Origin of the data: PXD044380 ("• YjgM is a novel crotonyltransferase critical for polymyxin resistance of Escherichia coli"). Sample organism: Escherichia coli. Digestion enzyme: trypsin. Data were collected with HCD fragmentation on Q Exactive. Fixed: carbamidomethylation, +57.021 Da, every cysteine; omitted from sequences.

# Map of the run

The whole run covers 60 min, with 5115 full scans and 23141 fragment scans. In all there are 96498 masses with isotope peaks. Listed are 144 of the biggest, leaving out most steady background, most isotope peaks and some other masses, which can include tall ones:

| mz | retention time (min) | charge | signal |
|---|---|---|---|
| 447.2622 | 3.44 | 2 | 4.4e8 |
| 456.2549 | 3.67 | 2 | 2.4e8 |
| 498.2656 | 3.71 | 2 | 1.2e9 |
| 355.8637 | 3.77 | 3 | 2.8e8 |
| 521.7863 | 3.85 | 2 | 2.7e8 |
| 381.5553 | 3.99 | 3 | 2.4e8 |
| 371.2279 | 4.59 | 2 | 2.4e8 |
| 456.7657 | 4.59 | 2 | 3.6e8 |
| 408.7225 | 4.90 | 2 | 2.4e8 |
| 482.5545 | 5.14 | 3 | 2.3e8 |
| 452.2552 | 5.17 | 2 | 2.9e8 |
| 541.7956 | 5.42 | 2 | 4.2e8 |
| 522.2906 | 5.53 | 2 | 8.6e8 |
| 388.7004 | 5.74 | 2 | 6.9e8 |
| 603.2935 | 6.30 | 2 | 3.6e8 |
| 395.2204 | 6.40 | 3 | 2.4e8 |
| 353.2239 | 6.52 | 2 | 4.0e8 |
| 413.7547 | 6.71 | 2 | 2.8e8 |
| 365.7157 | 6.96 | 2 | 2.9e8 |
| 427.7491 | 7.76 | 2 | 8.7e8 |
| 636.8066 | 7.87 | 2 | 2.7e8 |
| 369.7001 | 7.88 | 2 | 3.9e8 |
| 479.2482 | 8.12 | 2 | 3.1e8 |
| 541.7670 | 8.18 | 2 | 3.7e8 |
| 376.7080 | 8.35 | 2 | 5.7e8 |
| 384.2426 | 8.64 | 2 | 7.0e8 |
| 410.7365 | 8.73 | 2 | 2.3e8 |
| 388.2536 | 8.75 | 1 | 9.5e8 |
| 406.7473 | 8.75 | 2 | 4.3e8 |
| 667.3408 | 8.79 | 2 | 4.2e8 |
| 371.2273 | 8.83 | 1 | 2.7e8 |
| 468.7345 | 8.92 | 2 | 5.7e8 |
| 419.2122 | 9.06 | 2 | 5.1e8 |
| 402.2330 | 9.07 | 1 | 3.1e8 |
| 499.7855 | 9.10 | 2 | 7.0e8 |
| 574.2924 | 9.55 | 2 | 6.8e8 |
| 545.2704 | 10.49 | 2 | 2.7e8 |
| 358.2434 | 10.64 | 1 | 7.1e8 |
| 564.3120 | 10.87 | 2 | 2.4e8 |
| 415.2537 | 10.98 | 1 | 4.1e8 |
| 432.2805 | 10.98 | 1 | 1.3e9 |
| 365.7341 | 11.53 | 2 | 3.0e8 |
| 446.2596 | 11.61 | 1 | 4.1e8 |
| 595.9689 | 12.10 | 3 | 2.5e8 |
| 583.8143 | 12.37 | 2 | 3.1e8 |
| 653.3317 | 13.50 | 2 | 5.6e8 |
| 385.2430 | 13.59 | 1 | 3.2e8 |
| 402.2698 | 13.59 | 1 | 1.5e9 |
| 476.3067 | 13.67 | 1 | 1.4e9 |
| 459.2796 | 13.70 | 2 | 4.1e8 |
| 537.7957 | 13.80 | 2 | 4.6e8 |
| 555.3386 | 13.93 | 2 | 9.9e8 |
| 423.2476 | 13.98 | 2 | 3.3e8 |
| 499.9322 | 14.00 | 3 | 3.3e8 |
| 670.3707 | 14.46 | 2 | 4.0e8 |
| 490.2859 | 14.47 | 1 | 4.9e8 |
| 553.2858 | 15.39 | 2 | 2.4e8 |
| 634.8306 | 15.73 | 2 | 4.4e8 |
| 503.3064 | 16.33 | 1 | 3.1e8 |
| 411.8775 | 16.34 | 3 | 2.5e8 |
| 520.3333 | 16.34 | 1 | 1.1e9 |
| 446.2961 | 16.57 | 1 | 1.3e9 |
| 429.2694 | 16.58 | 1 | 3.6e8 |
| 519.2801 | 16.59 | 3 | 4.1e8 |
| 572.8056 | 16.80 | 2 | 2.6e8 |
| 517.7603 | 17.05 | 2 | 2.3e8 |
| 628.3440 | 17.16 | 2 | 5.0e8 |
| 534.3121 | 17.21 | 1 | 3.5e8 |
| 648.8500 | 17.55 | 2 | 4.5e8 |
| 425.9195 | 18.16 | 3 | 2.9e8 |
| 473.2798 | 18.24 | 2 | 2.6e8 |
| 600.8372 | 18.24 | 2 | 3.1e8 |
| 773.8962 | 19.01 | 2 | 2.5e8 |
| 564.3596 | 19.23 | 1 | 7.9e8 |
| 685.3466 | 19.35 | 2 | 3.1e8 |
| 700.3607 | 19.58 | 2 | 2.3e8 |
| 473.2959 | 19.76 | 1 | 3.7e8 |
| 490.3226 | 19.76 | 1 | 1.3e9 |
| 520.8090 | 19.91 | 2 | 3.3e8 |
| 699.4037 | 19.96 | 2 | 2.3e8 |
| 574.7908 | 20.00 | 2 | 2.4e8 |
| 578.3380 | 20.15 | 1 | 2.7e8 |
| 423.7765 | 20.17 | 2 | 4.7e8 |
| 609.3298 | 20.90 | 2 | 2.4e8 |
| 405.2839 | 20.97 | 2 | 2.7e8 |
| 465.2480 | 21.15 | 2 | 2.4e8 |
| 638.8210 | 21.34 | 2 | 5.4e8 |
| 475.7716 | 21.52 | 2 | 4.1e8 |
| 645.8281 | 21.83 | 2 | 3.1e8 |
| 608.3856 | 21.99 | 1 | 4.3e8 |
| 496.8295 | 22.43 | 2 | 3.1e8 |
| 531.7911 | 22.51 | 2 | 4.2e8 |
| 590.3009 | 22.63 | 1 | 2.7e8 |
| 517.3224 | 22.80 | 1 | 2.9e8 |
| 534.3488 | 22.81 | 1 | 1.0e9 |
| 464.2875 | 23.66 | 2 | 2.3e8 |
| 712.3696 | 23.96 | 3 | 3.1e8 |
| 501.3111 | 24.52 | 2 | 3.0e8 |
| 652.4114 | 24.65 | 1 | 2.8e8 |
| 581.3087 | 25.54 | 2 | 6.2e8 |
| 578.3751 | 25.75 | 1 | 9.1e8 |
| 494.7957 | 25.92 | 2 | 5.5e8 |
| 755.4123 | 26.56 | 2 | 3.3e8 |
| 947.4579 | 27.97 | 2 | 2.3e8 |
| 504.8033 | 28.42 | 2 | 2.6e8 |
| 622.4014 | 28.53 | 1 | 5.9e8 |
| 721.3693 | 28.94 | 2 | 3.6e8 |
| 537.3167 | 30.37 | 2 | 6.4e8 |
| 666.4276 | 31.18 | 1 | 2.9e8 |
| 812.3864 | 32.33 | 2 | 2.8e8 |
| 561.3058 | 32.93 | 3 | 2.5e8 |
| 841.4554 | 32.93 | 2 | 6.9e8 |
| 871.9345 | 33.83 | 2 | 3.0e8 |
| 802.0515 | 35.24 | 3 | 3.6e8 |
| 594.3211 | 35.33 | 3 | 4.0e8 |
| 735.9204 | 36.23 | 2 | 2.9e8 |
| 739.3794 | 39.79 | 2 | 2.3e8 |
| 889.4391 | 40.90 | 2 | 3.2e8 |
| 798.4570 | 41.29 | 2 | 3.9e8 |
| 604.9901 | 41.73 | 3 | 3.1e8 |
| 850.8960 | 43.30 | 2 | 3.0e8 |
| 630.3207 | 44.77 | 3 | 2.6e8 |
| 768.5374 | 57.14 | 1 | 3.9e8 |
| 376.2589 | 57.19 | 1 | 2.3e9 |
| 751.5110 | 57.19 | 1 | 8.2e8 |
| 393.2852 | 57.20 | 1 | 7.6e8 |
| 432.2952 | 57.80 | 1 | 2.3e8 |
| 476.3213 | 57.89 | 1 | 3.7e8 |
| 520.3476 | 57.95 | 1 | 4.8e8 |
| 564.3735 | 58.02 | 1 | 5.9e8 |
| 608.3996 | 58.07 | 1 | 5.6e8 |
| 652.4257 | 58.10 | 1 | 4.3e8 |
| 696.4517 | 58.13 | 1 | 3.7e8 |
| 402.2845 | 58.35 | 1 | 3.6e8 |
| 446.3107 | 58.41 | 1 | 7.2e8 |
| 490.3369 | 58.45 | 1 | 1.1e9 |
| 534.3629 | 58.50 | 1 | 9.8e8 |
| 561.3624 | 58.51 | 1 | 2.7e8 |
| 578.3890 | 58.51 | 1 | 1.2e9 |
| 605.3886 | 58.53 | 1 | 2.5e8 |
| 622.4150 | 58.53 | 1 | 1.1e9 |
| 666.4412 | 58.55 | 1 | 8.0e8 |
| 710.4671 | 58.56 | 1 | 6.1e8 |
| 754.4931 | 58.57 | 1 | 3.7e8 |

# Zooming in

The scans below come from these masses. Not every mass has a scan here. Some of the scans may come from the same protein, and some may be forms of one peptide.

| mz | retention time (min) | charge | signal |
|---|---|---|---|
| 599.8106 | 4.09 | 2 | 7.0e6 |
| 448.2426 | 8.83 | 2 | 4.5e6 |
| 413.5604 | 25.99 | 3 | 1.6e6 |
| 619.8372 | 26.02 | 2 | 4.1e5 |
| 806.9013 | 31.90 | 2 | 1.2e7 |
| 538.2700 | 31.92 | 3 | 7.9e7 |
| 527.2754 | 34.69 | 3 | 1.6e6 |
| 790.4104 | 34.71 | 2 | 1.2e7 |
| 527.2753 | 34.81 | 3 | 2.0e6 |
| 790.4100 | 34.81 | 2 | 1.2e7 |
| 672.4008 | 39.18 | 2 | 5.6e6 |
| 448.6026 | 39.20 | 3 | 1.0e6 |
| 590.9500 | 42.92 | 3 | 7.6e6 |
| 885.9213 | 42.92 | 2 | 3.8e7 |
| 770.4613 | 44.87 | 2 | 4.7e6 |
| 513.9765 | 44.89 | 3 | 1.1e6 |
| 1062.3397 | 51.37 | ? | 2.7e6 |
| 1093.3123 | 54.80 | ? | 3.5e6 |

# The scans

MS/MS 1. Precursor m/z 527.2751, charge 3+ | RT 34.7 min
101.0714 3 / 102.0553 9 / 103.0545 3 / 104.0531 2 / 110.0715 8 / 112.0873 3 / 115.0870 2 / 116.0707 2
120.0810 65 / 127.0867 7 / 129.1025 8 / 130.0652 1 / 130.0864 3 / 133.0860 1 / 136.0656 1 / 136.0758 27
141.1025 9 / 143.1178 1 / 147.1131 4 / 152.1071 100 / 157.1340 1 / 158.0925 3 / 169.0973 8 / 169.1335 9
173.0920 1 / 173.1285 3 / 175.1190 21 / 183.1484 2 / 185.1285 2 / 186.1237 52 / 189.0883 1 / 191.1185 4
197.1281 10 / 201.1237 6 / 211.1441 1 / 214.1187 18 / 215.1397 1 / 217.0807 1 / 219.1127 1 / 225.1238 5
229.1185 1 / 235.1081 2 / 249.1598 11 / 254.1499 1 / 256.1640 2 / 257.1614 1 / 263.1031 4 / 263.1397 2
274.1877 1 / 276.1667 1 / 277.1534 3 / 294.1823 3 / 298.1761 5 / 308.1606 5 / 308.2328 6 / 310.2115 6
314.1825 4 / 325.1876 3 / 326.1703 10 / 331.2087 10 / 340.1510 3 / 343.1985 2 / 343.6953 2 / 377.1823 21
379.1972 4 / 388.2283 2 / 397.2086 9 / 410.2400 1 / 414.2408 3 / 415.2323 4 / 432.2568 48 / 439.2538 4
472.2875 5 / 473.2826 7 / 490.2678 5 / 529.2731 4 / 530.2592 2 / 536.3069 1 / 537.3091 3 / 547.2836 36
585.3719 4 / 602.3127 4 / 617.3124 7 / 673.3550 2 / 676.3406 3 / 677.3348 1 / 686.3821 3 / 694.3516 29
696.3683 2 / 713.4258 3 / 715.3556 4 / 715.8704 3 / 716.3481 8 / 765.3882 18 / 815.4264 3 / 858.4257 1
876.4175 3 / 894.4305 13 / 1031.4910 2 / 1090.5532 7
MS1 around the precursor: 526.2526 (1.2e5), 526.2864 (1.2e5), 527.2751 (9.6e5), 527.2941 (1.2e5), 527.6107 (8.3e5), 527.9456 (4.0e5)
Explained peaks:
m/z 175.1190: y1+
m/z 274.1877: y2+
m/z 331.2087: y3+
m/z 432.2568: y4+
m/z 547.2836: y5+
m/z 694.3516: y6+
m/z 765.3882: y7+
m/z 894.4305: y8+
m/z 1090.5532: y9+
m/z 214.1187: b2+
m/z 377.1823: b3+
m/z 490.2678: b4+
m/z 686.3821: b5+
m/z 343.6953: b5++
m/z 815.4264: b6+
m/z 158.0925: y1-NH3+
m/z 257.1614: y2-NH3+
m/z 314.1825: y3-NH3+
m/z 415.2323: y4-NH3+
m/z 529.2731: y5-H2O+
m/z 530.2592: y5-NH3+
m/z 676.3406: y6-H2O+
m/z 876.4175: y8-H2O+
m/z 186.1237: a2+
m/z 189.0883: internal-DT-CO
m/z 191.1185: internal-AF-CO
m/z 217.0807: internal-DT
m/z 219.1127: internal-AF
m/z 235.1081: internal-FD-CO
m/z 249.1598: internal-YI-CO
m/z 263.1031: internal-FD
m/z 263.1397: internal-VY
m/z 277.1534: internal-YI
m/z 298.1761: internal-K(cr)E-CO
m/z 308.1606: internal-K(cr)E-H2O
m/z 310.2115: internal-IK(cr)
m/z 326.1703: internal-K(cr)E
m/z 379.1972: internal-K(cr)EA-H2O
m/z 397.2086: internal-K(cr)EA
m/z 439.2538: internal-IK(cr)E
m/z 102.0553: imm E
m/z 112.0873: imm R-NH3
m/z 120.0810: imm F
m/z 136.0758: imm Y
Leading candidate: NVYIK(cr)EAFDTGVR - near certain
Protein: Tryptophanase (tnaA, P0A853)

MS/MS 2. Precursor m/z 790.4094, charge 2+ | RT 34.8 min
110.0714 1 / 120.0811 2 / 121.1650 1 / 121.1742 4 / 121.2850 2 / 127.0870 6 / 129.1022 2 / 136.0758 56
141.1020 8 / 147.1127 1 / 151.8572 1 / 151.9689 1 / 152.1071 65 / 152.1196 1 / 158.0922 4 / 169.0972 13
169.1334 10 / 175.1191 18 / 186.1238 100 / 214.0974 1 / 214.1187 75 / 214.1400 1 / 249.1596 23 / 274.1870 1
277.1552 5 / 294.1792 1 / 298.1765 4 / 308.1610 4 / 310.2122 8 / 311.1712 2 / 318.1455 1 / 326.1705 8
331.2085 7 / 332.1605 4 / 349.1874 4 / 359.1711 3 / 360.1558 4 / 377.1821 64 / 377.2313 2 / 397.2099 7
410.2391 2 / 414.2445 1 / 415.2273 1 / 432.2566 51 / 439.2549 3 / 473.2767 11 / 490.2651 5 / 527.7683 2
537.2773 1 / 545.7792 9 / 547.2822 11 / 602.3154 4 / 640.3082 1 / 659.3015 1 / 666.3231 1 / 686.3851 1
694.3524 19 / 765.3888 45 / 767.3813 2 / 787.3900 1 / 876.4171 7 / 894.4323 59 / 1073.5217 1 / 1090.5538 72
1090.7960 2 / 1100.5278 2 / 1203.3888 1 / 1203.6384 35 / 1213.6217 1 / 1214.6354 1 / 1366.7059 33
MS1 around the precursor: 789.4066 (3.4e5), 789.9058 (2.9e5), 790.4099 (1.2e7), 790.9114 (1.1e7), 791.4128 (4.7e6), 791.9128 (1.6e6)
Same neutral mass as scan 1, at another charge and at about the same time. The peaks in common include scan 1's y2+, y3+, y4+, y5+, y6+, y7+, y8+ and y9+.
Explained peaks:
m/z 175.1191: y1+
m/z 274.1870: y2+
m/z 331.2085: y3+
m/z 432.2566: y4+
m/z 547.2822: y5+
m/z 694.3524: y6+
m/z 765.3888: y7+
m/z 894.4323: y8+
m/z 1090.5538: y9+
m/z 545.7792: y9++
m/z 1203.6384: y10+
m/z 1366.7059: y11+
m/z 214.1187: b2+
m/z 377.1821: b3+
m/z 490.2651: b4+
m/z 686.3851: b5+
m/z 158.0922: y1-NH3+
m/z 414.2445: y4-H2O+
m/z 415.2273: y4-NH3+
m/z 876.4171: y8-H2O+
m/z 1073.5217: y9-NH3+
m/z 359.1711: b3-H2O+
m/z 360.1558: b3-NH3+
m/z 186.1238: a2+
m/z 349.1874: a3+
m/z 249.1596: internal-YI-CO
m/z 277.1552: internal-YI
m/z 298.1765: internal-K(cr)E-CO
m/z 308.1610: internal-K(cr)E-H2O
m/z 310.2122: internal-IK(cr)
m/z 326.1705: internal-K(cr)E
m/z 397.2099: internal-K(cr)EA
m/z 439.2549: internal-IK(cr)E
m/z 473.2767: internal-YIK(cr)
m/z 602.3154: internal-YIK(cr)E
m/z 120.0811: imm F
m/z 136.0758: imm Y
Leading candidate: NVYIK(cr)EAFDTGVR - near certain
Protein: Tryptophanase (tnaA, P0A853)

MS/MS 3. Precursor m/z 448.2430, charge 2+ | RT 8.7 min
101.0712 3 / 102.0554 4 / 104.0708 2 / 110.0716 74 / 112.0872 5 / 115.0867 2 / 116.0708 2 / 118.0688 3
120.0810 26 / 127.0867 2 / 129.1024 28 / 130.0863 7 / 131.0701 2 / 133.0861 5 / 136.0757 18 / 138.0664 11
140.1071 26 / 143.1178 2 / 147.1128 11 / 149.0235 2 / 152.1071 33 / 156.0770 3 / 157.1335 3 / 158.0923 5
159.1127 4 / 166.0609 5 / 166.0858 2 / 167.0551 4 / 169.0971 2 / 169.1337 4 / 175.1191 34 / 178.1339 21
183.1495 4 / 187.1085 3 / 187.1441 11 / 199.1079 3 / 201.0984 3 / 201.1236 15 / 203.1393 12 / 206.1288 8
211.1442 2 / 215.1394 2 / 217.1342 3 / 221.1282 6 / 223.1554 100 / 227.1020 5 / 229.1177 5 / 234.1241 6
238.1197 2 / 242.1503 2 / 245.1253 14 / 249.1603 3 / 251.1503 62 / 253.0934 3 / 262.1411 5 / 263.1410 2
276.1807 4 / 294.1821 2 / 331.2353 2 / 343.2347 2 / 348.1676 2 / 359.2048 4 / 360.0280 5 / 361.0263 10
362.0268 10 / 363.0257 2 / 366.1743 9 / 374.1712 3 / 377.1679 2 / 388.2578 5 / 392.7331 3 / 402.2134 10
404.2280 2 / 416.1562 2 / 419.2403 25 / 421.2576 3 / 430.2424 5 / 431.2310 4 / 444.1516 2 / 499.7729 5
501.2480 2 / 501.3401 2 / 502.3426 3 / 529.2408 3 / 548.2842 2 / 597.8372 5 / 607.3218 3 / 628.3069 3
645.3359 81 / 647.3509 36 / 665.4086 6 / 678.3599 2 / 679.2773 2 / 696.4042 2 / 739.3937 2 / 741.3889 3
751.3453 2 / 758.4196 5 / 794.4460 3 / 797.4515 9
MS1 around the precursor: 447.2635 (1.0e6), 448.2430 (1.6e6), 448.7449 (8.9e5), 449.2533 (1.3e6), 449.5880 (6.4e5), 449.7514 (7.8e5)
Explained peaks:
m/z 175.1191: y1+
m/z 419.2403: y3+
m/z 548.2842: y4+
m/z 645.3359: y5+
m/z 758.4196: y6+
m/z 251.1503: b2+
m/z 158.0923: y1-NH3+
m/z 402.2134: y3-NH3+
m/z 628.3069: y5-NH3+
m/z 741.3889: y6-NH3+
m/z 223.1554: a2+
m/z 183.1495: internal-LP-CO
m/z 199.1079: internal-PE-CO
m/z 211.1442: internal-LP
m/z 227.1020: internal-PE
m/z 374.1712: internal-EPF
m/z 102.0554: imm E
m/z 110.0716: imm H
m/z 112.0872: imm R-NH3
m/z 120.0810: imm F
Leading candidate: HLPEPFR - near certain
Protein: Tryptophanase (tnaA, P0A853)

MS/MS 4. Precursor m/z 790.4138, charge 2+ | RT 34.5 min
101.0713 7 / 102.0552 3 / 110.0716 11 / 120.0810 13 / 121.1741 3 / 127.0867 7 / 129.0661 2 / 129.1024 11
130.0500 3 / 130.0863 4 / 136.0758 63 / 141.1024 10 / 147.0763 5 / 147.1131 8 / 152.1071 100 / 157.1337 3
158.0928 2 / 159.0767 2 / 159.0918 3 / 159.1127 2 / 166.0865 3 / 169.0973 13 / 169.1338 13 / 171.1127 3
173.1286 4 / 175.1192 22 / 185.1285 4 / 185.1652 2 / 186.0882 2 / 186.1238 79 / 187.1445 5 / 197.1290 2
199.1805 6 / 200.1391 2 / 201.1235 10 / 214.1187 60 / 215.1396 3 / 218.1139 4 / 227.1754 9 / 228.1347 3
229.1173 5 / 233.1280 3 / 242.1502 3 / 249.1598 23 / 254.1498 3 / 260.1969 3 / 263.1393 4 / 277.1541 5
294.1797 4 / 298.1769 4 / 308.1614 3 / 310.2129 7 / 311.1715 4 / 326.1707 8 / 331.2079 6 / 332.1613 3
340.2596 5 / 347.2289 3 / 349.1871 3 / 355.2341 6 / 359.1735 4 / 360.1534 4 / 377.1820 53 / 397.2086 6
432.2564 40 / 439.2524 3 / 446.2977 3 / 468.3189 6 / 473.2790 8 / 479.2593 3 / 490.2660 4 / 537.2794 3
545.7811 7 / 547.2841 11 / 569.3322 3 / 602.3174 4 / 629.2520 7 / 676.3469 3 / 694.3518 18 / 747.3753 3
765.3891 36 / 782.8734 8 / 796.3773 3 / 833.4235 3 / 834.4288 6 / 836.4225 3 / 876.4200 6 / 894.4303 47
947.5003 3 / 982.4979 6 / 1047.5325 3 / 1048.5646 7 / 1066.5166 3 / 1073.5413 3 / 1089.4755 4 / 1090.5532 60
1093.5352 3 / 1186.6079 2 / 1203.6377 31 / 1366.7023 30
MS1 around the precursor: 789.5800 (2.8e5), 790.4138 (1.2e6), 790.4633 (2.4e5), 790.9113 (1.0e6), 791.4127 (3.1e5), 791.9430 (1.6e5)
The same precursor as scan 2 and at about the same time. The peaks in common include that scan's y5+, y6+, y7+, y8+, y9+, y9++, y10+ and y11+.
Explained peaks:
m/z 175.1192: y1+
m/z 331.2079: y3+
m/z 432.2564: y4+
m/z 547.2841: y5+
m/z 694.3518: y6+
m/z 765.3891: y7+
m/z 894.4303: y8+
m/z 1090.5532: y9+
m/z 545.7811: y9++
m/z 1203.6377: y10+
m/z 602.3174: y10++
m/z 1366.7023: y11+
m/z 214.1187: b2+
m/z 377.1820: b3+
m/z 490.2660: b4+
m/z 158.0928: y1-NH3+
m/z 676.3469: y6-H2O+
m/z 747.3753: y7-H2O+
m/z 876.4200: y8-H2O+
m/z 1186.6079: y10-NH3+
m/z 359.1735: b3-H2O+
m/z 360.1534: b3-NH3+
m/z 186.1238: a2+
m/z 349.1871: a3+
m/z 159.0767: internal-TG
m/z 249.1598: internal-YI-CO
m/z 263.1393: internal-VY
m/z 277.1541: internal-YI
m/z 298.1769: internal-K(cr)E-CO
m/z 308.1614: internal-K(cr)E-H2O
m/z 310.2129: internal-IK(cr)
m/z 326.1707: internal-K(cr)E
m/z 397.2086: internal-K(cr)EA
m/z 439.2524: internal-IK(cr)E
m/z 473.2790: internal-YIK(cr)
m/z 102.0552: imm E
m/z 120.0810: imm F
m/z 136.0758: imm Y
Leading candidate: NVYIK(cr)EAFDTGVR - very likely
Protein: Tryptophanase (tnaA, P0A853)

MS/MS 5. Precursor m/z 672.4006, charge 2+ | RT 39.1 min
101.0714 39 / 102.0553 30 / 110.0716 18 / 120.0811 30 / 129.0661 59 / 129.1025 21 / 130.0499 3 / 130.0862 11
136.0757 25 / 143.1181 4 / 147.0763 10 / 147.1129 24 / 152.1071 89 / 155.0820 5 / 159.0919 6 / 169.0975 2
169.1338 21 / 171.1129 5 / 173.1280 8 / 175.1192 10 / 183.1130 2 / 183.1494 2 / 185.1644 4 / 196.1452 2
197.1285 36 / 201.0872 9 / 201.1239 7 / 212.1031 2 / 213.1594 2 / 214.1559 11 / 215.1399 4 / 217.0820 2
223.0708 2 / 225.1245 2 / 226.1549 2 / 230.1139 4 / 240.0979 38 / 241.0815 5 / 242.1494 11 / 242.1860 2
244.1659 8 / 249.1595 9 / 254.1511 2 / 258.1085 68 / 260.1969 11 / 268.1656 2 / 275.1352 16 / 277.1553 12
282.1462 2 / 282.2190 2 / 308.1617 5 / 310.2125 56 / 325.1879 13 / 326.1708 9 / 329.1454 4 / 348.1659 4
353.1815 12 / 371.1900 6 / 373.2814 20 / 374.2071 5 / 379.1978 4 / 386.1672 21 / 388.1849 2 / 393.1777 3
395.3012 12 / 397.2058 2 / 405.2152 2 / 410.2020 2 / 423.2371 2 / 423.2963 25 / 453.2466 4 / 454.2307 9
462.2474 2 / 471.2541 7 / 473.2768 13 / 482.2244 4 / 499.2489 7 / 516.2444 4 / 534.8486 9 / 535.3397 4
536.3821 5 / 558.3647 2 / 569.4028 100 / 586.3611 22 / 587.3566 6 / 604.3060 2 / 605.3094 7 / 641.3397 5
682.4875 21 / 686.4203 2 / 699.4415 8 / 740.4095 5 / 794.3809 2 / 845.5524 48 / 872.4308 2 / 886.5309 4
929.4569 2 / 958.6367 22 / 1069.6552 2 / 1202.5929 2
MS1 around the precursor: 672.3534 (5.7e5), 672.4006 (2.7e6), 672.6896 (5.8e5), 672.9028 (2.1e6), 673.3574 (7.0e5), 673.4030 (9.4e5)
Explained peaks:
m/z 147.1129: y1+
m/z 260.1969: y2+
m/z 373.2814: y3+
m/z 569.4028: y5+
m/z 682.4875: y6+
m/z 845.5524: y7+
m/z 958.6367: y8+
m/z 129.0661: b2+
m/z 258.1085: b3+
m/z 386.1672: b4+
m/z 499.2489: b5+
m/z 129.1025: y1-H2O+
m/z 130.0862: y1-NH3+
m/z 242.1860: y2-H2O+
m/z 535.3397: y9-NH3++
m/z 240.0979: b3-H2O+
m/z 482.2244: b5-NH3+
m/z 101.0714: a2+
m/z 230.1139: a3+
m/z 471.2541: a5+
m/z 169.1338: internal-PV-CO
m/z 185.1644: internal-VL-CO
m/z 197.1285: internal-PV
m/z 201.0872: internal-AE
m/z 213.1594: internal-VL
m/z 214.1559: internal-QI-CO
m/z 242.1494: internal-QI
m/z 249.1595: internal-IY-CO
m/z 277.1553: internal-IY
m/z 310.2125: internal-IPV
m/z 329.1454: internal-AEQ
m/z 353.1815: internal-EQI-H2O
m/z 371.1900: internal-EQI
m/z 374.2071: internal-YIP
m/z 405.2152: internal-QIY
m/z 423.2963: internal-IPVL
m/z 473.2768: internal-YIPV
m/z 102.0553: imm E
m/z 136.0757: imm Y
Leading candidate: GAEQIYIPVLIK - near certain
Protein: Tryptophanase (tnaA, P0A853)

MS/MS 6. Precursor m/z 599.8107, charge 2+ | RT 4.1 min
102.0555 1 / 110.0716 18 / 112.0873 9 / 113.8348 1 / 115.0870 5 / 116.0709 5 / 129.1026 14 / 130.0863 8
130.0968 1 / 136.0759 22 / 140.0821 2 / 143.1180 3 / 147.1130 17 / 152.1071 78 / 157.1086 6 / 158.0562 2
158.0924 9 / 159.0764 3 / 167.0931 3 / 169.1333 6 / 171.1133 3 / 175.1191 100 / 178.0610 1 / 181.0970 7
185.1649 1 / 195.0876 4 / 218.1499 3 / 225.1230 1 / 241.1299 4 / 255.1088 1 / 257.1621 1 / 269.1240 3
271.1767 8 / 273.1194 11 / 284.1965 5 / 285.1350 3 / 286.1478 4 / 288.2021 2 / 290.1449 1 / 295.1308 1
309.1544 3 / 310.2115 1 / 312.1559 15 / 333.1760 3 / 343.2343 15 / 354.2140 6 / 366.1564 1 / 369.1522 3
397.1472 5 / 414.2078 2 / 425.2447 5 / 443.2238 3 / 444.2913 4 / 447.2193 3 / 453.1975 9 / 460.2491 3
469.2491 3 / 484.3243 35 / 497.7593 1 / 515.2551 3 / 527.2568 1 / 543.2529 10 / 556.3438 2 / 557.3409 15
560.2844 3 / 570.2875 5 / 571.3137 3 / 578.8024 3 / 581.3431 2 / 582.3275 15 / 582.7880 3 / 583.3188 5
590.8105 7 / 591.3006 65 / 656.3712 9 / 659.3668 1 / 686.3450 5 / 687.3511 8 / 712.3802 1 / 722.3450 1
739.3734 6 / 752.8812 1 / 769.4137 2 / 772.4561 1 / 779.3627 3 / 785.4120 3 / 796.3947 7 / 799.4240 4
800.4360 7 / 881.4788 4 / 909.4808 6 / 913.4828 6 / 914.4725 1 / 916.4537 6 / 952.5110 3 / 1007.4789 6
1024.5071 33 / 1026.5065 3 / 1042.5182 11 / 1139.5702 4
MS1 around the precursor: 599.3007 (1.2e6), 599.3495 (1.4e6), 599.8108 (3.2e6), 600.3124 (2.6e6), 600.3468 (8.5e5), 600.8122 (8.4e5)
Explained peaks:
m/z 175.1191: y1+
m/z 290.1449: y2+
m/z 460.2491: y4+
m/z 656.3712: y5+
m/z 785.4120: y6+
m/z 913.4828: y7+
m/z 1042.5182: y8+
m/z 286.1478: b2+
m/z 414.2078: b3+
m/z 543.2529: b4+
m/z 739.3734: b5+
m/z 796.3947: b6+
m/z 909.4808: b7+
m/z 1024.5071: b8+
m/z 157.1086: y1-H2O+
m/z 158.0924: y1-NH3+
m/z 273.1194: y2-NH3+
m/z 443.2238: y4-NH3+
m/z 269.1240: b2-NH3+
m/z 722.3450: b5-NH3+
m/z 779.3627: b6-NH3+
m/z 1007.4789: b8-NH3+
m/z 515.2551: a4+
m/z 881.4788: a7+
m/z 590.8105: precursor-H2O++
m/z 591.3006: precursor-NH3++
m/z 102.0555: imm E
m/z 112.0873: imm R-NH3
Leading candidate: REQEK(cr)GLDR - near certain
Protein: Tryptophanase (tnaA, P0A853)

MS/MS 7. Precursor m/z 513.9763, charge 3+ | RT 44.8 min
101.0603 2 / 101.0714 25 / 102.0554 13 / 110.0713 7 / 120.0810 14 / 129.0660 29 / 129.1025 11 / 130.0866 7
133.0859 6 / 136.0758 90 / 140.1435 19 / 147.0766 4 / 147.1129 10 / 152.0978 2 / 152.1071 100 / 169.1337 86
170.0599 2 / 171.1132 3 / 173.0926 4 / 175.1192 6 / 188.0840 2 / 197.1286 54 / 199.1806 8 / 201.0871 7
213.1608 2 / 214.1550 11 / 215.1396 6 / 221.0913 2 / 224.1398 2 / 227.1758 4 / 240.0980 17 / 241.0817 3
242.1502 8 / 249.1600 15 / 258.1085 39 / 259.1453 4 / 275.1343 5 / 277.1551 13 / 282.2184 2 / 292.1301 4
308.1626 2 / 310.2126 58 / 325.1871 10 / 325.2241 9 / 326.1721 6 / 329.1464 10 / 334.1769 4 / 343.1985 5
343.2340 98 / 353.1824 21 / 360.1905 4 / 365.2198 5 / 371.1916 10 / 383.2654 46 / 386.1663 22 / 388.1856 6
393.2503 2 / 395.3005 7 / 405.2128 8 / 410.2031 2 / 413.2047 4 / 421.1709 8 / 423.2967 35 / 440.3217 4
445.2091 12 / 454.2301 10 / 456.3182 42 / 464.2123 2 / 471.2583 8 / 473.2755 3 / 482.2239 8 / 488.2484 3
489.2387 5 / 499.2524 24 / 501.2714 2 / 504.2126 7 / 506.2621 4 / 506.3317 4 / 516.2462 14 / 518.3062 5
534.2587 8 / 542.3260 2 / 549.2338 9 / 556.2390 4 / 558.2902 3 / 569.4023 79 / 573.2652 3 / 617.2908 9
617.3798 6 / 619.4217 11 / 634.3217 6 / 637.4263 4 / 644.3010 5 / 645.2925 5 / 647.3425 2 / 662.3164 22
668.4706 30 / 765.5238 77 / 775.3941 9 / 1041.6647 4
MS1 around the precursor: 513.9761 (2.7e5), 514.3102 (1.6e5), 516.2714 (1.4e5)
Against scan 5, this peptide measures about 196.12 Da heavier. The peaks in common include that scan's b2+, b3+, b4+, b5+ and y1+. Moved by the same mass: that scan's y2+ to 456.3182 (y3+ here), y3+ to 569.4023 (y4+ here), y5+ to 765.5238 (y6+ here), y7+ to 1041.6647 (y8+ here).
Explained peaks:
m/z 147.1129: y1+
m/z 343.2340: y2+
m/z 456.3182: y3+
m/z 569.4023: y4+
m/z 668.4706: y5+
m/z 765.5238: y6+
m/z 383.2654: y6++
m/z 1041.6647: y8+
m/z 129.0660: b2+
m/z 258.1085: b3+
m/z 386.1663: b4+
m/z 499.2524: b5+
m/z 662.3164: b6+
m/z 775.3941: b7+
m/z 129.1025: y1-H2O+
m/z 130.0866: y1-NH3+
m/z 325.2241: y2-H2O+
m/z 240.0980: b3-H2O+
m/z 482.2239: b5-NH3+
m/z 644.3010: b6-H2O+
m/z 645.2925: b6-NH3+
m/z 101.0714: a2+
m/z 471.2583: a5+
m/z 634.3217: a6+
m/z 169.1337: internal-PV-CO
m/z 173.0926: internal-AE-CO
m/z 197.1286: internal-PV
m/z 199.1806: internal-LI-CO
m/z 201.0871: internal-AE
m/z 213.1608: internal-VL
m/z 214.1550: internal-QI-CO
m/z 227.1758: internal-LI
m/z 242.1502: internal-QI
m/z 249.1600: internal-IY-CO
m/z 277.1551: internal-IY
m/z 282.2184: internal-IK(cr)-CO
m/z 310.2126: internal-IK(cr)
m/z 329.1464: internal-AEQ
m/z 353.1824: internal-EQI-H2O
m/z 371.1916: internal-EQI
m/z 405.2128: internal-QIY
m/z 423.2967: internal-LIK(cr)
m/z 473.2755: internal-YIPV
m/z 534.2587: internal-EQIY
m/z 619.4217: internal-PVLIK(cr)
m/z 102.0554: imm E
m/z 136.0758: imm Y
Leading candidate: GAEQIYIPVLIK(cr)K - near certain
Protein: Tryptophanase (tnaA, P0A853)

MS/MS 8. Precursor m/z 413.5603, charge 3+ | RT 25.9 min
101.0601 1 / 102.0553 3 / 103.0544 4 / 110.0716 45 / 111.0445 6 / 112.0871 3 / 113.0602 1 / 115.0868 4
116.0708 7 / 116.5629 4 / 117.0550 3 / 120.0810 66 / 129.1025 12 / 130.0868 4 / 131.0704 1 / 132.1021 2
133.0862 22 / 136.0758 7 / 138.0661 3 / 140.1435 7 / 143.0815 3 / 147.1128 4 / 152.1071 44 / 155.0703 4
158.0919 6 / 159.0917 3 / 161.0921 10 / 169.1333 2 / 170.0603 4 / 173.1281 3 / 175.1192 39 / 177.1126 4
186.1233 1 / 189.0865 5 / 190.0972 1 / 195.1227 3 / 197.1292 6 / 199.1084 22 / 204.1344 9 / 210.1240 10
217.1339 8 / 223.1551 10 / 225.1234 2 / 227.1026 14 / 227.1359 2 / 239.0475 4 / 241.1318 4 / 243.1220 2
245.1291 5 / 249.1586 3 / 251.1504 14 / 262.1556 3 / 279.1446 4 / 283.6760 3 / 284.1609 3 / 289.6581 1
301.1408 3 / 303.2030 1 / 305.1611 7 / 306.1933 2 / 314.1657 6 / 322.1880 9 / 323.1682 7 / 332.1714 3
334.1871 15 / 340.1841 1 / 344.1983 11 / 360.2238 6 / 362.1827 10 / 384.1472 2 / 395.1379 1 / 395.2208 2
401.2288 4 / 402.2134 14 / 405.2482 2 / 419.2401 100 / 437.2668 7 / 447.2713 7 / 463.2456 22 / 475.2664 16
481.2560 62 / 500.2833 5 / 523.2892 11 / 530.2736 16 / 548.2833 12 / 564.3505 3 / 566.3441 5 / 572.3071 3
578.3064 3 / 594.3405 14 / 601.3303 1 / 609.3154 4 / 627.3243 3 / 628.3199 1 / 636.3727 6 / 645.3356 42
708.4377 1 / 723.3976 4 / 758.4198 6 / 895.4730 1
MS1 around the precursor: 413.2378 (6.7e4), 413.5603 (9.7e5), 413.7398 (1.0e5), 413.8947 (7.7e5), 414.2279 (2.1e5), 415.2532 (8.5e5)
Relative to scan 3, this peptide measures about 343.19 Da heavier. Shared peaks include scan 3's y1+, y3+, y4+, y5+ and y6+. Moved by the same mass: that scan's b2+ to 594.3405 (b4+ here).
Explained peaks:
m/z 175.1192: y1+
m/z 322.1880: y2+
m/z 419.2401: y3+
m/z 210.1240: y3++
m/z 548.2833: y4+
m/z 645.3356: y5+
m/z 323.1682: y5++
m/z 758.4198: y6+
m/z 895.4730: y7+
m/z 344.1983: b2+
m/z 481.2560: b3+
m/z 241.1318: b3++
m/z 594.3405: b4+
m/z 158.0919: y1-NH3+
m/z 305.1611: y2-NH3+
m/z 401.2288: y3-H2O+
m/z 402.2134: y3-NH3+
m/z 530.2736: y4-H2O+
m/z 627.3243: y5-H2O+
m/z 314.1657: y5-H2O++
m/z 463.2456: b3-H2O+
m/z 566.3441: a4+
m/z 199.1084: internal-PE-CO
m/z 217.1339: internal-PF-CO
m/z 223.1551: internal-HL-CO
m/z 227.1026: internal-PE
m/z 245.1291: internal-PF
m/z 251.1504: internal-HL
m/z 306.1933: internal-K(cr)H-CO
m/z 334.1871: internal-K(cr)H
m/z 340.1841: internal-LPE
m/z 447.2713: internal-K(cr)HL
m/z 102.0553: imm E
m/z 110.0716: imm H
m/z 112.0871: imm R-NH3
m/z 120.0810: imm F
Leading candidate: FK(cr)HLPEPFR - very likely
Protein: Tryptophanase (tnaA, P0A853)

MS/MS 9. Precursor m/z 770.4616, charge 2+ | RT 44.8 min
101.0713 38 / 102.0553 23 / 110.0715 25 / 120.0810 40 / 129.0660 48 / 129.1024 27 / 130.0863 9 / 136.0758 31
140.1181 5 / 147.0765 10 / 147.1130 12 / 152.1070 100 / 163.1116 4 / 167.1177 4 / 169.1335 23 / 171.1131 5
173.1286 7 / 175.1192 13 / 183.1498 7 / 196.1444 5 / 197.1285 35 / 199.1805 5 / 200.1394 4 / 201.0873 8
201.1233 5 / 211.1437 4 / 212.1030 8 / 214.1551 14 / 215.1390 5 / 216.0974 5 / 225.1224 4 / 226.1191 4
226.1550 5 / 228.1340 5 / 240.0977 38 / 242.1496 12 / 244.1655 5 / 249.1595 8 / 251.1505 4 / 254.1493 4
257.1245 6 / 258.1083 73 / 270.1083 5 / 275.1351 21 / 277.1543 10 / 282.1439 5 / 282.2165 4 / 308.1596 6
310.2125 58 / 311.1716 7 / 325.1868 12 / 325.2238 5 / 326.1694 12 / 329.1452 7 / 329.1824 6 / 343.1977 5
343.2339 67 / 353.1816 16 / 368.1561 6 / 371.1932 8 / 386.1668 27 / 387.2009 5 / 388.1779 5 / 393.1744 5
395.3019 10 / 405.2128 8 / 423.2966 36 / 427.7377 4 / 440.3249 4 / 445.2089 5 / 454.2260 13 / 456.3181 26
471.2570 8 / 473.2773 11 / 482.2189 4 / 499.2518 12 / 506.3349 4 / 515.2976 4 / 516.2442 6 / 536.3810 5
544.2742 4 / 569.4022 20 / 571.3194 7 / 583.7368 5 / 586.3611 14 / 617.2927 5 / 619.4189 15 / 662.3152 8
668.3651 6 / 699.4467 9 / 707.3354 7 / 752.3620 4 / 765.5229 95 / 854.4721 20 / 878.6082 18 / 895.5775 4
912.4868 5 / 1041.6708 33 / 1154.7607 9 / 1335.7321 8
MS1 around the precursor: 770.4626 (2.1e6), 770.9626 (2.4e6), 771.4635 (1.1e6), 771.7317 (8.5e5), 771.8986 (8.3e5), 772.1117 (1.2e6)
The same neutral mass as scan 7, in a different charge state and at about the same time. Shared peaks include that scan's b5+, b6+, y1+, y2+, y3+, y4+, y6+ and y8+.
Explained peaks:
m/z 147.1130: y1+
m/z 343.2339: y2+
m/z 456.3181: y3+
m/z 569.4022: y4+
m/z 765.5229: y6+
m/z 878.6082: y7+
m/z 1041.6708: y8+
m/z 1154.7607: y9+
m/z 129.0660: b2+
m/z 258.1083: b3+
m/z 386.1668: b4+
m/z 499.2518: b5+
m/z 662.3152: b6+
m/z 129.1024: y1-H2O+
m/z 130.0863: y1-NH3+
m/z 325.2238: y2-H2O+
m/z 240.0977: b3-H2O+
m/z 368.1561: b4-H2O+
m/z 101.0713: a2+
m/z 471.2570: a5+
m/z 310.2125: internal-IPV
m/z 329.1452: internal-AEQ
m/z 353.1816: internal-EQI-H2O
m/z 371.1932: internal-EQI
m/z 405.2128: internal-QIY
m/z 423.2966: internal-LIK(cr)
m/z 473.2773: internal-YIPV
m/z 619.4189: internal-PVLIK(cr)
m/z 102.0553: imm E
m/z 136.0758: imm Y
Leading candidate: GAEQIYIPVLIK(cr)K - near certain
Protein: Tryptophanase (tnaA, P0A853)

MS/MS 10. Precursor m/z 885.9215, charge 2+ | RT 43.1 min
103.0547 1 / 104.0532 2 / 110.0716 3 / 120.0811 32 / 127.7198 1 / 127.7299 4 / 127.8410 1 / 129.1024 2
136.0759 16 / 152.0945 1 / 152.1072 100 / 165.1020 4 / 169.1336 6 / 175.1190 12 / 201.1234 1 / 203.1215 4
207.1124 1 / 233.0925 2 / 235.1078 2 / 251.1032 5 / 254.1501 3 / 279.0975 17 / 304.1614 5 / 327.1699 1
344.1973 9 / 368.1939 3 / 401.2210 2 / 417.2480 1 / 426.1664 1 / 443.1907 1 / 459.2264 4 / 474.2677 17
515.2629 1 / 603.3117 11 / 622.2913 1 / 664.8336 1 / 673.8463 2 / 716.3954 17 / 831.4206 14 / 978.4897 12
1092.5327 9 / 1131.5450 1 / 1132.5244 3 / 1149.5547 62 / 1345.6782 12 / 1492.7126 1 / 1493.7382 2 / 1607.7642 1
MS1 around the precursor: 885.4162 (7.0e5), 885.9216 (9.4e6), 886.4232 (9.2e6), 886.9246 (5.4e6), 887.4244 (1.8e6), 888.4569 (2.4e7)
Explained peaks:
m/z 175.1190: y1+
m/z 304.1614: y2+
m/z 417.2480: y3+
m/z 474.2677: y4+
m/z 603.3117: y5+
m/z 716.3954: y6+
m/z 831.4206: y7+
m/z 978.4897: y8+
m/z 1092.5327: y9+
m/z 1149.5547: y10+
m/z 1345.6782: y11+
m/z 1607.7642: y13+
m/z 279.0975: b2+
m/z 426.1664: b3+
m/z 622.2913: b4+
m/z 1131.5450: y10-H2O+
m/z 1132.5244: y10-NH3+
m/z 664.8336: y11-NH3++
m/z 251.1032: a2+
m/z 254.1501: internal-K(cr)G
m/z 344.1973: internal-FK(cr)
m/z 368.1939: internal-K(cr)GN
m/z 401.2210: internal-FK(cr)G
m/z 459.2264: internal-DFK(cr)
m/z 515.2629: internal-FK(cr)GN
m/z 120.0811: imm F
m/z 136.0759: imm Y
Leading candidate: YDFK(cr)GNFDLEGLER - near certain
Protein: Tryptophanase (tnaA, P0A853)

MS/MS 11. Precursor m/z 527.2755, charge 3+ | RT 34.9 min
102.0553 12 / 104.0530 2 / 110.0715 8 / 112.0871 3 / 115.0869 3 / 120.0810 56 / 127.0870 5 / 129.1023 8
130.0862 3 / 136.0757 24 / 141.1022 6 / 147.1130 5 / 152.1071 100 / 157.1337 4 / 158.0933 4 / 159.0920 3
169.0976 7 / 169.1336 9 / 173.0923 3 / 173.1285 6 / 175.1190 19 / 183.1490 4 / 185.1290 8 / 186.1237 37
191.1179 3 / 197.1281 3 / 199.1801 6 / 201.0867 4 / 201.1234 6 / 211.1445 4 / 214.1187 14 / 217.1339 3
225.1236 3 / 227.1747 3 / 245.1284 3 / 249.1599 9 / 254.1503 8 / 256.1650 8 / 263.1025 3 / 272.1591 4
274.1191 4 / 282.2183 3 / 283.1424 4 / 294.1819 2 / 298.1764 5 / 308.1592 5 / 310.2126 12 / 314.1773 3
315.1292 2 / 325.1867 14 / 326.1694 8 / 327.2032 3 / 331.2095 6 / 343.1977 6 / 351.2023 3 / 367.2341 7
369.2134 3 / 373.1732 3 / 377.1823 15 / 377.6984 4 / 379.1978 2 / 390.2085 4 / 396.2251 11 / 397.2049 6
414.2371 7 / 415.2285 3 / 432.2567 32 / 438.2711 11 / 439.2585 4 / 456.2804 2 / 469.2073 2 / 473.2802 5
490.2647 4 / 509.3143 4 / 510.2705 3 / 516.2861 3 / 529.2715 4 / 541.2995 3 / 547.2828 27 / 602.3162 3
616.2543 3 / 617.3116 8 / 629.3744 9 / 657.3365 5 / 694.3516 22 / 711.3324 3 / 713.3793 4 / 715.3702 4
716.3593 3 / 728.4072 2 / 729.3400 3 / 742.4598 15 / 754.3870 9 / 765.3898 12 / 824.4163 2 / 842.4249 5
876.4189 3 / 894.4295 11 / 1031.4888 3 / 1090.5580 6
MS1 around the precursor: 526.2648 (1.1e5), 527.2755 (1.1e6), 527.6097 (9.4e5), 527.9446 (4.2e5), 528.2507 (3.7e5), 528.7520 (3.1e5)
The same neutral mass as scan 2, in a different charge state and at about the same time. The peaks in common include that scan's y1+, y3+, y4+, y5+, y6+, y7+, y8+ and y9+.
Explained peaks:
m/z 175.1190: y1+
m/z 331.2095: y3+
m/z 432.2567: y4+
m/z 547.2828: y5+
m/z 694.3516: y6+
m/z 765.3898: y7+
m/z 894.4295: y8+
m/z 1090.5580: y9+
m/z 602.3162: y10++
m/z 214.1187: b2+
m/z 377.1823: b3+
m/z 490.2647: b4+
m/z 158.0933: y1-NH3+
m/z 415.2285: y4-NH3+
m/z 529.2715: y5-H2O+
m/z 876.4189: y8-H2O+
m/z 186.1237: a2+
m/z 373.1732: internal-DTGV
m/z 439.2585: internal-IK(cr)E
m/z 102.0553: imm E
m/z 112.0871: imm R-NH3
m/z 120.0810: imm F
m/z 136.0757: imm Y
Leading candidate: NVYIK(cr)EAFDTGVR - near certain
Protein: Tryptophanase (tnaA, P0A853)

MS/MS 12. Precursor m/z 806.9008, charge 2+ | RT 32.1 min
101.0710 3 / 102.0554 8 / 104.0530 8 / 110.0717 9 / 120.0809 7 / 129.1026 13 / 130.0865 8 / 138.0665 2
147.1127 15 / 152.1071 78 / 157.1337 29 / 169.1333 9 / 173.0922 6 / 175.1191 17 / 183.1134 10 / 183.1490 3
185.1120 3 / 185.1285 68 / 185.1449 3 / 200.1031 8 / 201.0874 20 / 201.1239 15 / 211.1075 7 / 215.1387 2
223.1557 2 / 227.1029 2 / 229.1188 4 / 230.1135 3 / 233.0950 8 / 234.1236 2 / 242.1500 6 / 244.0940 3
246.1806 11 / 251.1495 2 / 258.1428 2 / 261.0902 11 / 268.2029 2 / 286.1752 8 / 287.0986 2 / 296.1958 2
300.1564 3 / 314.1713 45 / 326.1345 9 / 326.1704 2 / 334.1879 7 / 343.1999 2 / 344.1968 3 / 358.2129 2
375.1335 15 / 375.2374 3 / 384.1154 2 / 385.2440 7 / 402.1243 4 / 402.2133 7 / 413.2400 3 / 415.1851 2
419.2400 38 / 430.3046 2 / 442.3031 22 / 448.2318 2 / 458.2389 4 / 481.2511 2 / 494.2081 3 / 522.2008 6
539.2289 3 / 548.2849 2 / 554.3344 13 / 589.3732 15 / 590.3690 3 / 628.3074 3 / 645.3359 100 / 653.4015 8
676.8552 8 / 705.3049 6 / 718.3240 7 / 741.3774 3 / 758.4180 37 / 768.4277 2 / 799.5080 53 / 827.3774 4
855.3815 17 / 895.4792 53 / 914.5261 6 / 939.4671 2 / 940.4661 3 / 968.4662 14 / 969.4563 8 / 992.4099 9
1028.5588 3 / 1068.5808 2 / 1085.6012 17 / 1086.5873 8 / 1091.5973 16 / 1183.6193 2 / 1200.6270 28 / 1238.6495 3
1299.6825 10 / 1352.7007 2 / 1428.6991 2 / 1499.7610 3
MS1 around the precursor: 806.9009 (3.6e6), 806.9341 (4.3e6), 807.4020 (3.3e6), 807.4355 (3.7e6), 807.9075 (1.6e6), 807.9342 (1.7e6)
Compared with scan 8, this peptide measures about 374.13 Da heavier. Recurring here: that scan's y1+, y3+, y4+, y5+, y6+ and y7+. Shifted by that mass: that scan's b2+ to 718.3240 (b5+ here), b3+ to 855.3815 (b6+ here), b4+ to 968.4662 (b7+ here).
Explained peaks:
m/z 175.1191: y1+
m/z 419.2400: y3+
m/z 548.2849: y4+
m/z 645.3359: y5+
m/z 758.4180: y6+
m/z 895.4792: y7+
m/z 1091.5973: y8+
m/z 1352.7007: y10+
m/z 676.8552: y10++
m/z 741.3774: y11++
m/z 261.0902: b2+
m/z 375.1335: b3+
m/z 522.2008: b4+
m/z 718.3240: b5+
m/z 855.3815: b6+
m/z 968.4662: b7+
m/z 402.2133: y3-NH3+
m/z 628.3074: y5-NH3+
m/z 233.0950: a2+
m/z 494.2081: a4+
m/z 940.4661: a7+
m/z 458.2389: internal-NFK(cr)
m/z 102.0554: imm E
m/z 104.0530: imm M
m/z 110.0717: imm H
m/z 120.0809: imm F
Leading candidate: MENFK(cr)HLPEPFR - near certain
Protein: Tryptophanase (tnaA, P0A853)

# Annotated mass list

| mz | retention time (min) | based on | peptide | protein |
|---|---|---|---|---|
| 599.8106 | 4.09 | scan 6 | REQEK(cr)GLDR | tnaA |
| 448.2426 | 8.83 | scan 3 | HLPEPFR | tnaA |
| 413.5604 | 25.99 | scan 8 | FK(cr)HLPEPFR | tnaA |
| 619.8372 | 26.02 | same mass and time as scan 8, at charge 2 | FK(cr)HLPEPFR | tnaA |
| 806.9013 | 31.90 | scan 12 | MENFK(cr)HLPEPFR | tnaA |
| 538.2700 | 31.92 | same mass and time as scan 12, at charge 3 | MENFK(cr)HLPEPFR | tnaA |
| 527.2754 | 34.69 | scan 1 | NVYIK(cr)EAFDTGVR | tnaA |
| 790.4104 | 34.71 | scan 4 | NVYIK(cr)EAFDTGVR | tnaA |
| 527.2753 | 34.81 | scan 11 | NVYIK(cr)EAFDTGVR | tnaA |
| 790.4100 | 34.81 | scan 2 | NVYIK(cr)EAFDTGVR | tnaA |
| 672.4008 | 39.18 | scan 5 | GAEQIYIPVLIK | tnaA |
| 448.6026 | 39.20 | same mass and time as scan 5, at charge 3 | GAEQIYIPVLIK | tnaA |
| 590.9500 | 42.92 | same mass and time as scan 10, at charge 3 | YDFK(cr)GNFDLEGLER | tnaA |
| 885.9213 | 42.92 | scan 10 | YDFK(cr)GNFDLEGLER | tnaA |
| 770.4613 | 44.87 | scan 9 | GAEQIYIPVLIK(cr)K | tnaA |
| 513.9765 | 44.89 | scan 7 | GAEQIYIPVLIK(cr)K | tnaA |
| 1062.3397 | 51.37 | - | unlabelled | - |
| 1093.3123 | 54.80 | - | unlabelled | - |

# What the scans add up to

- Scans 1, 2, 3, 4, 5, 6, 7, 8, 9, 10, 11 and 12: 8 peptides of Tryptophanase (tnaA, P0A853). These scans cover residues 1-12, 104-125 and 152-178 of its 471 residues.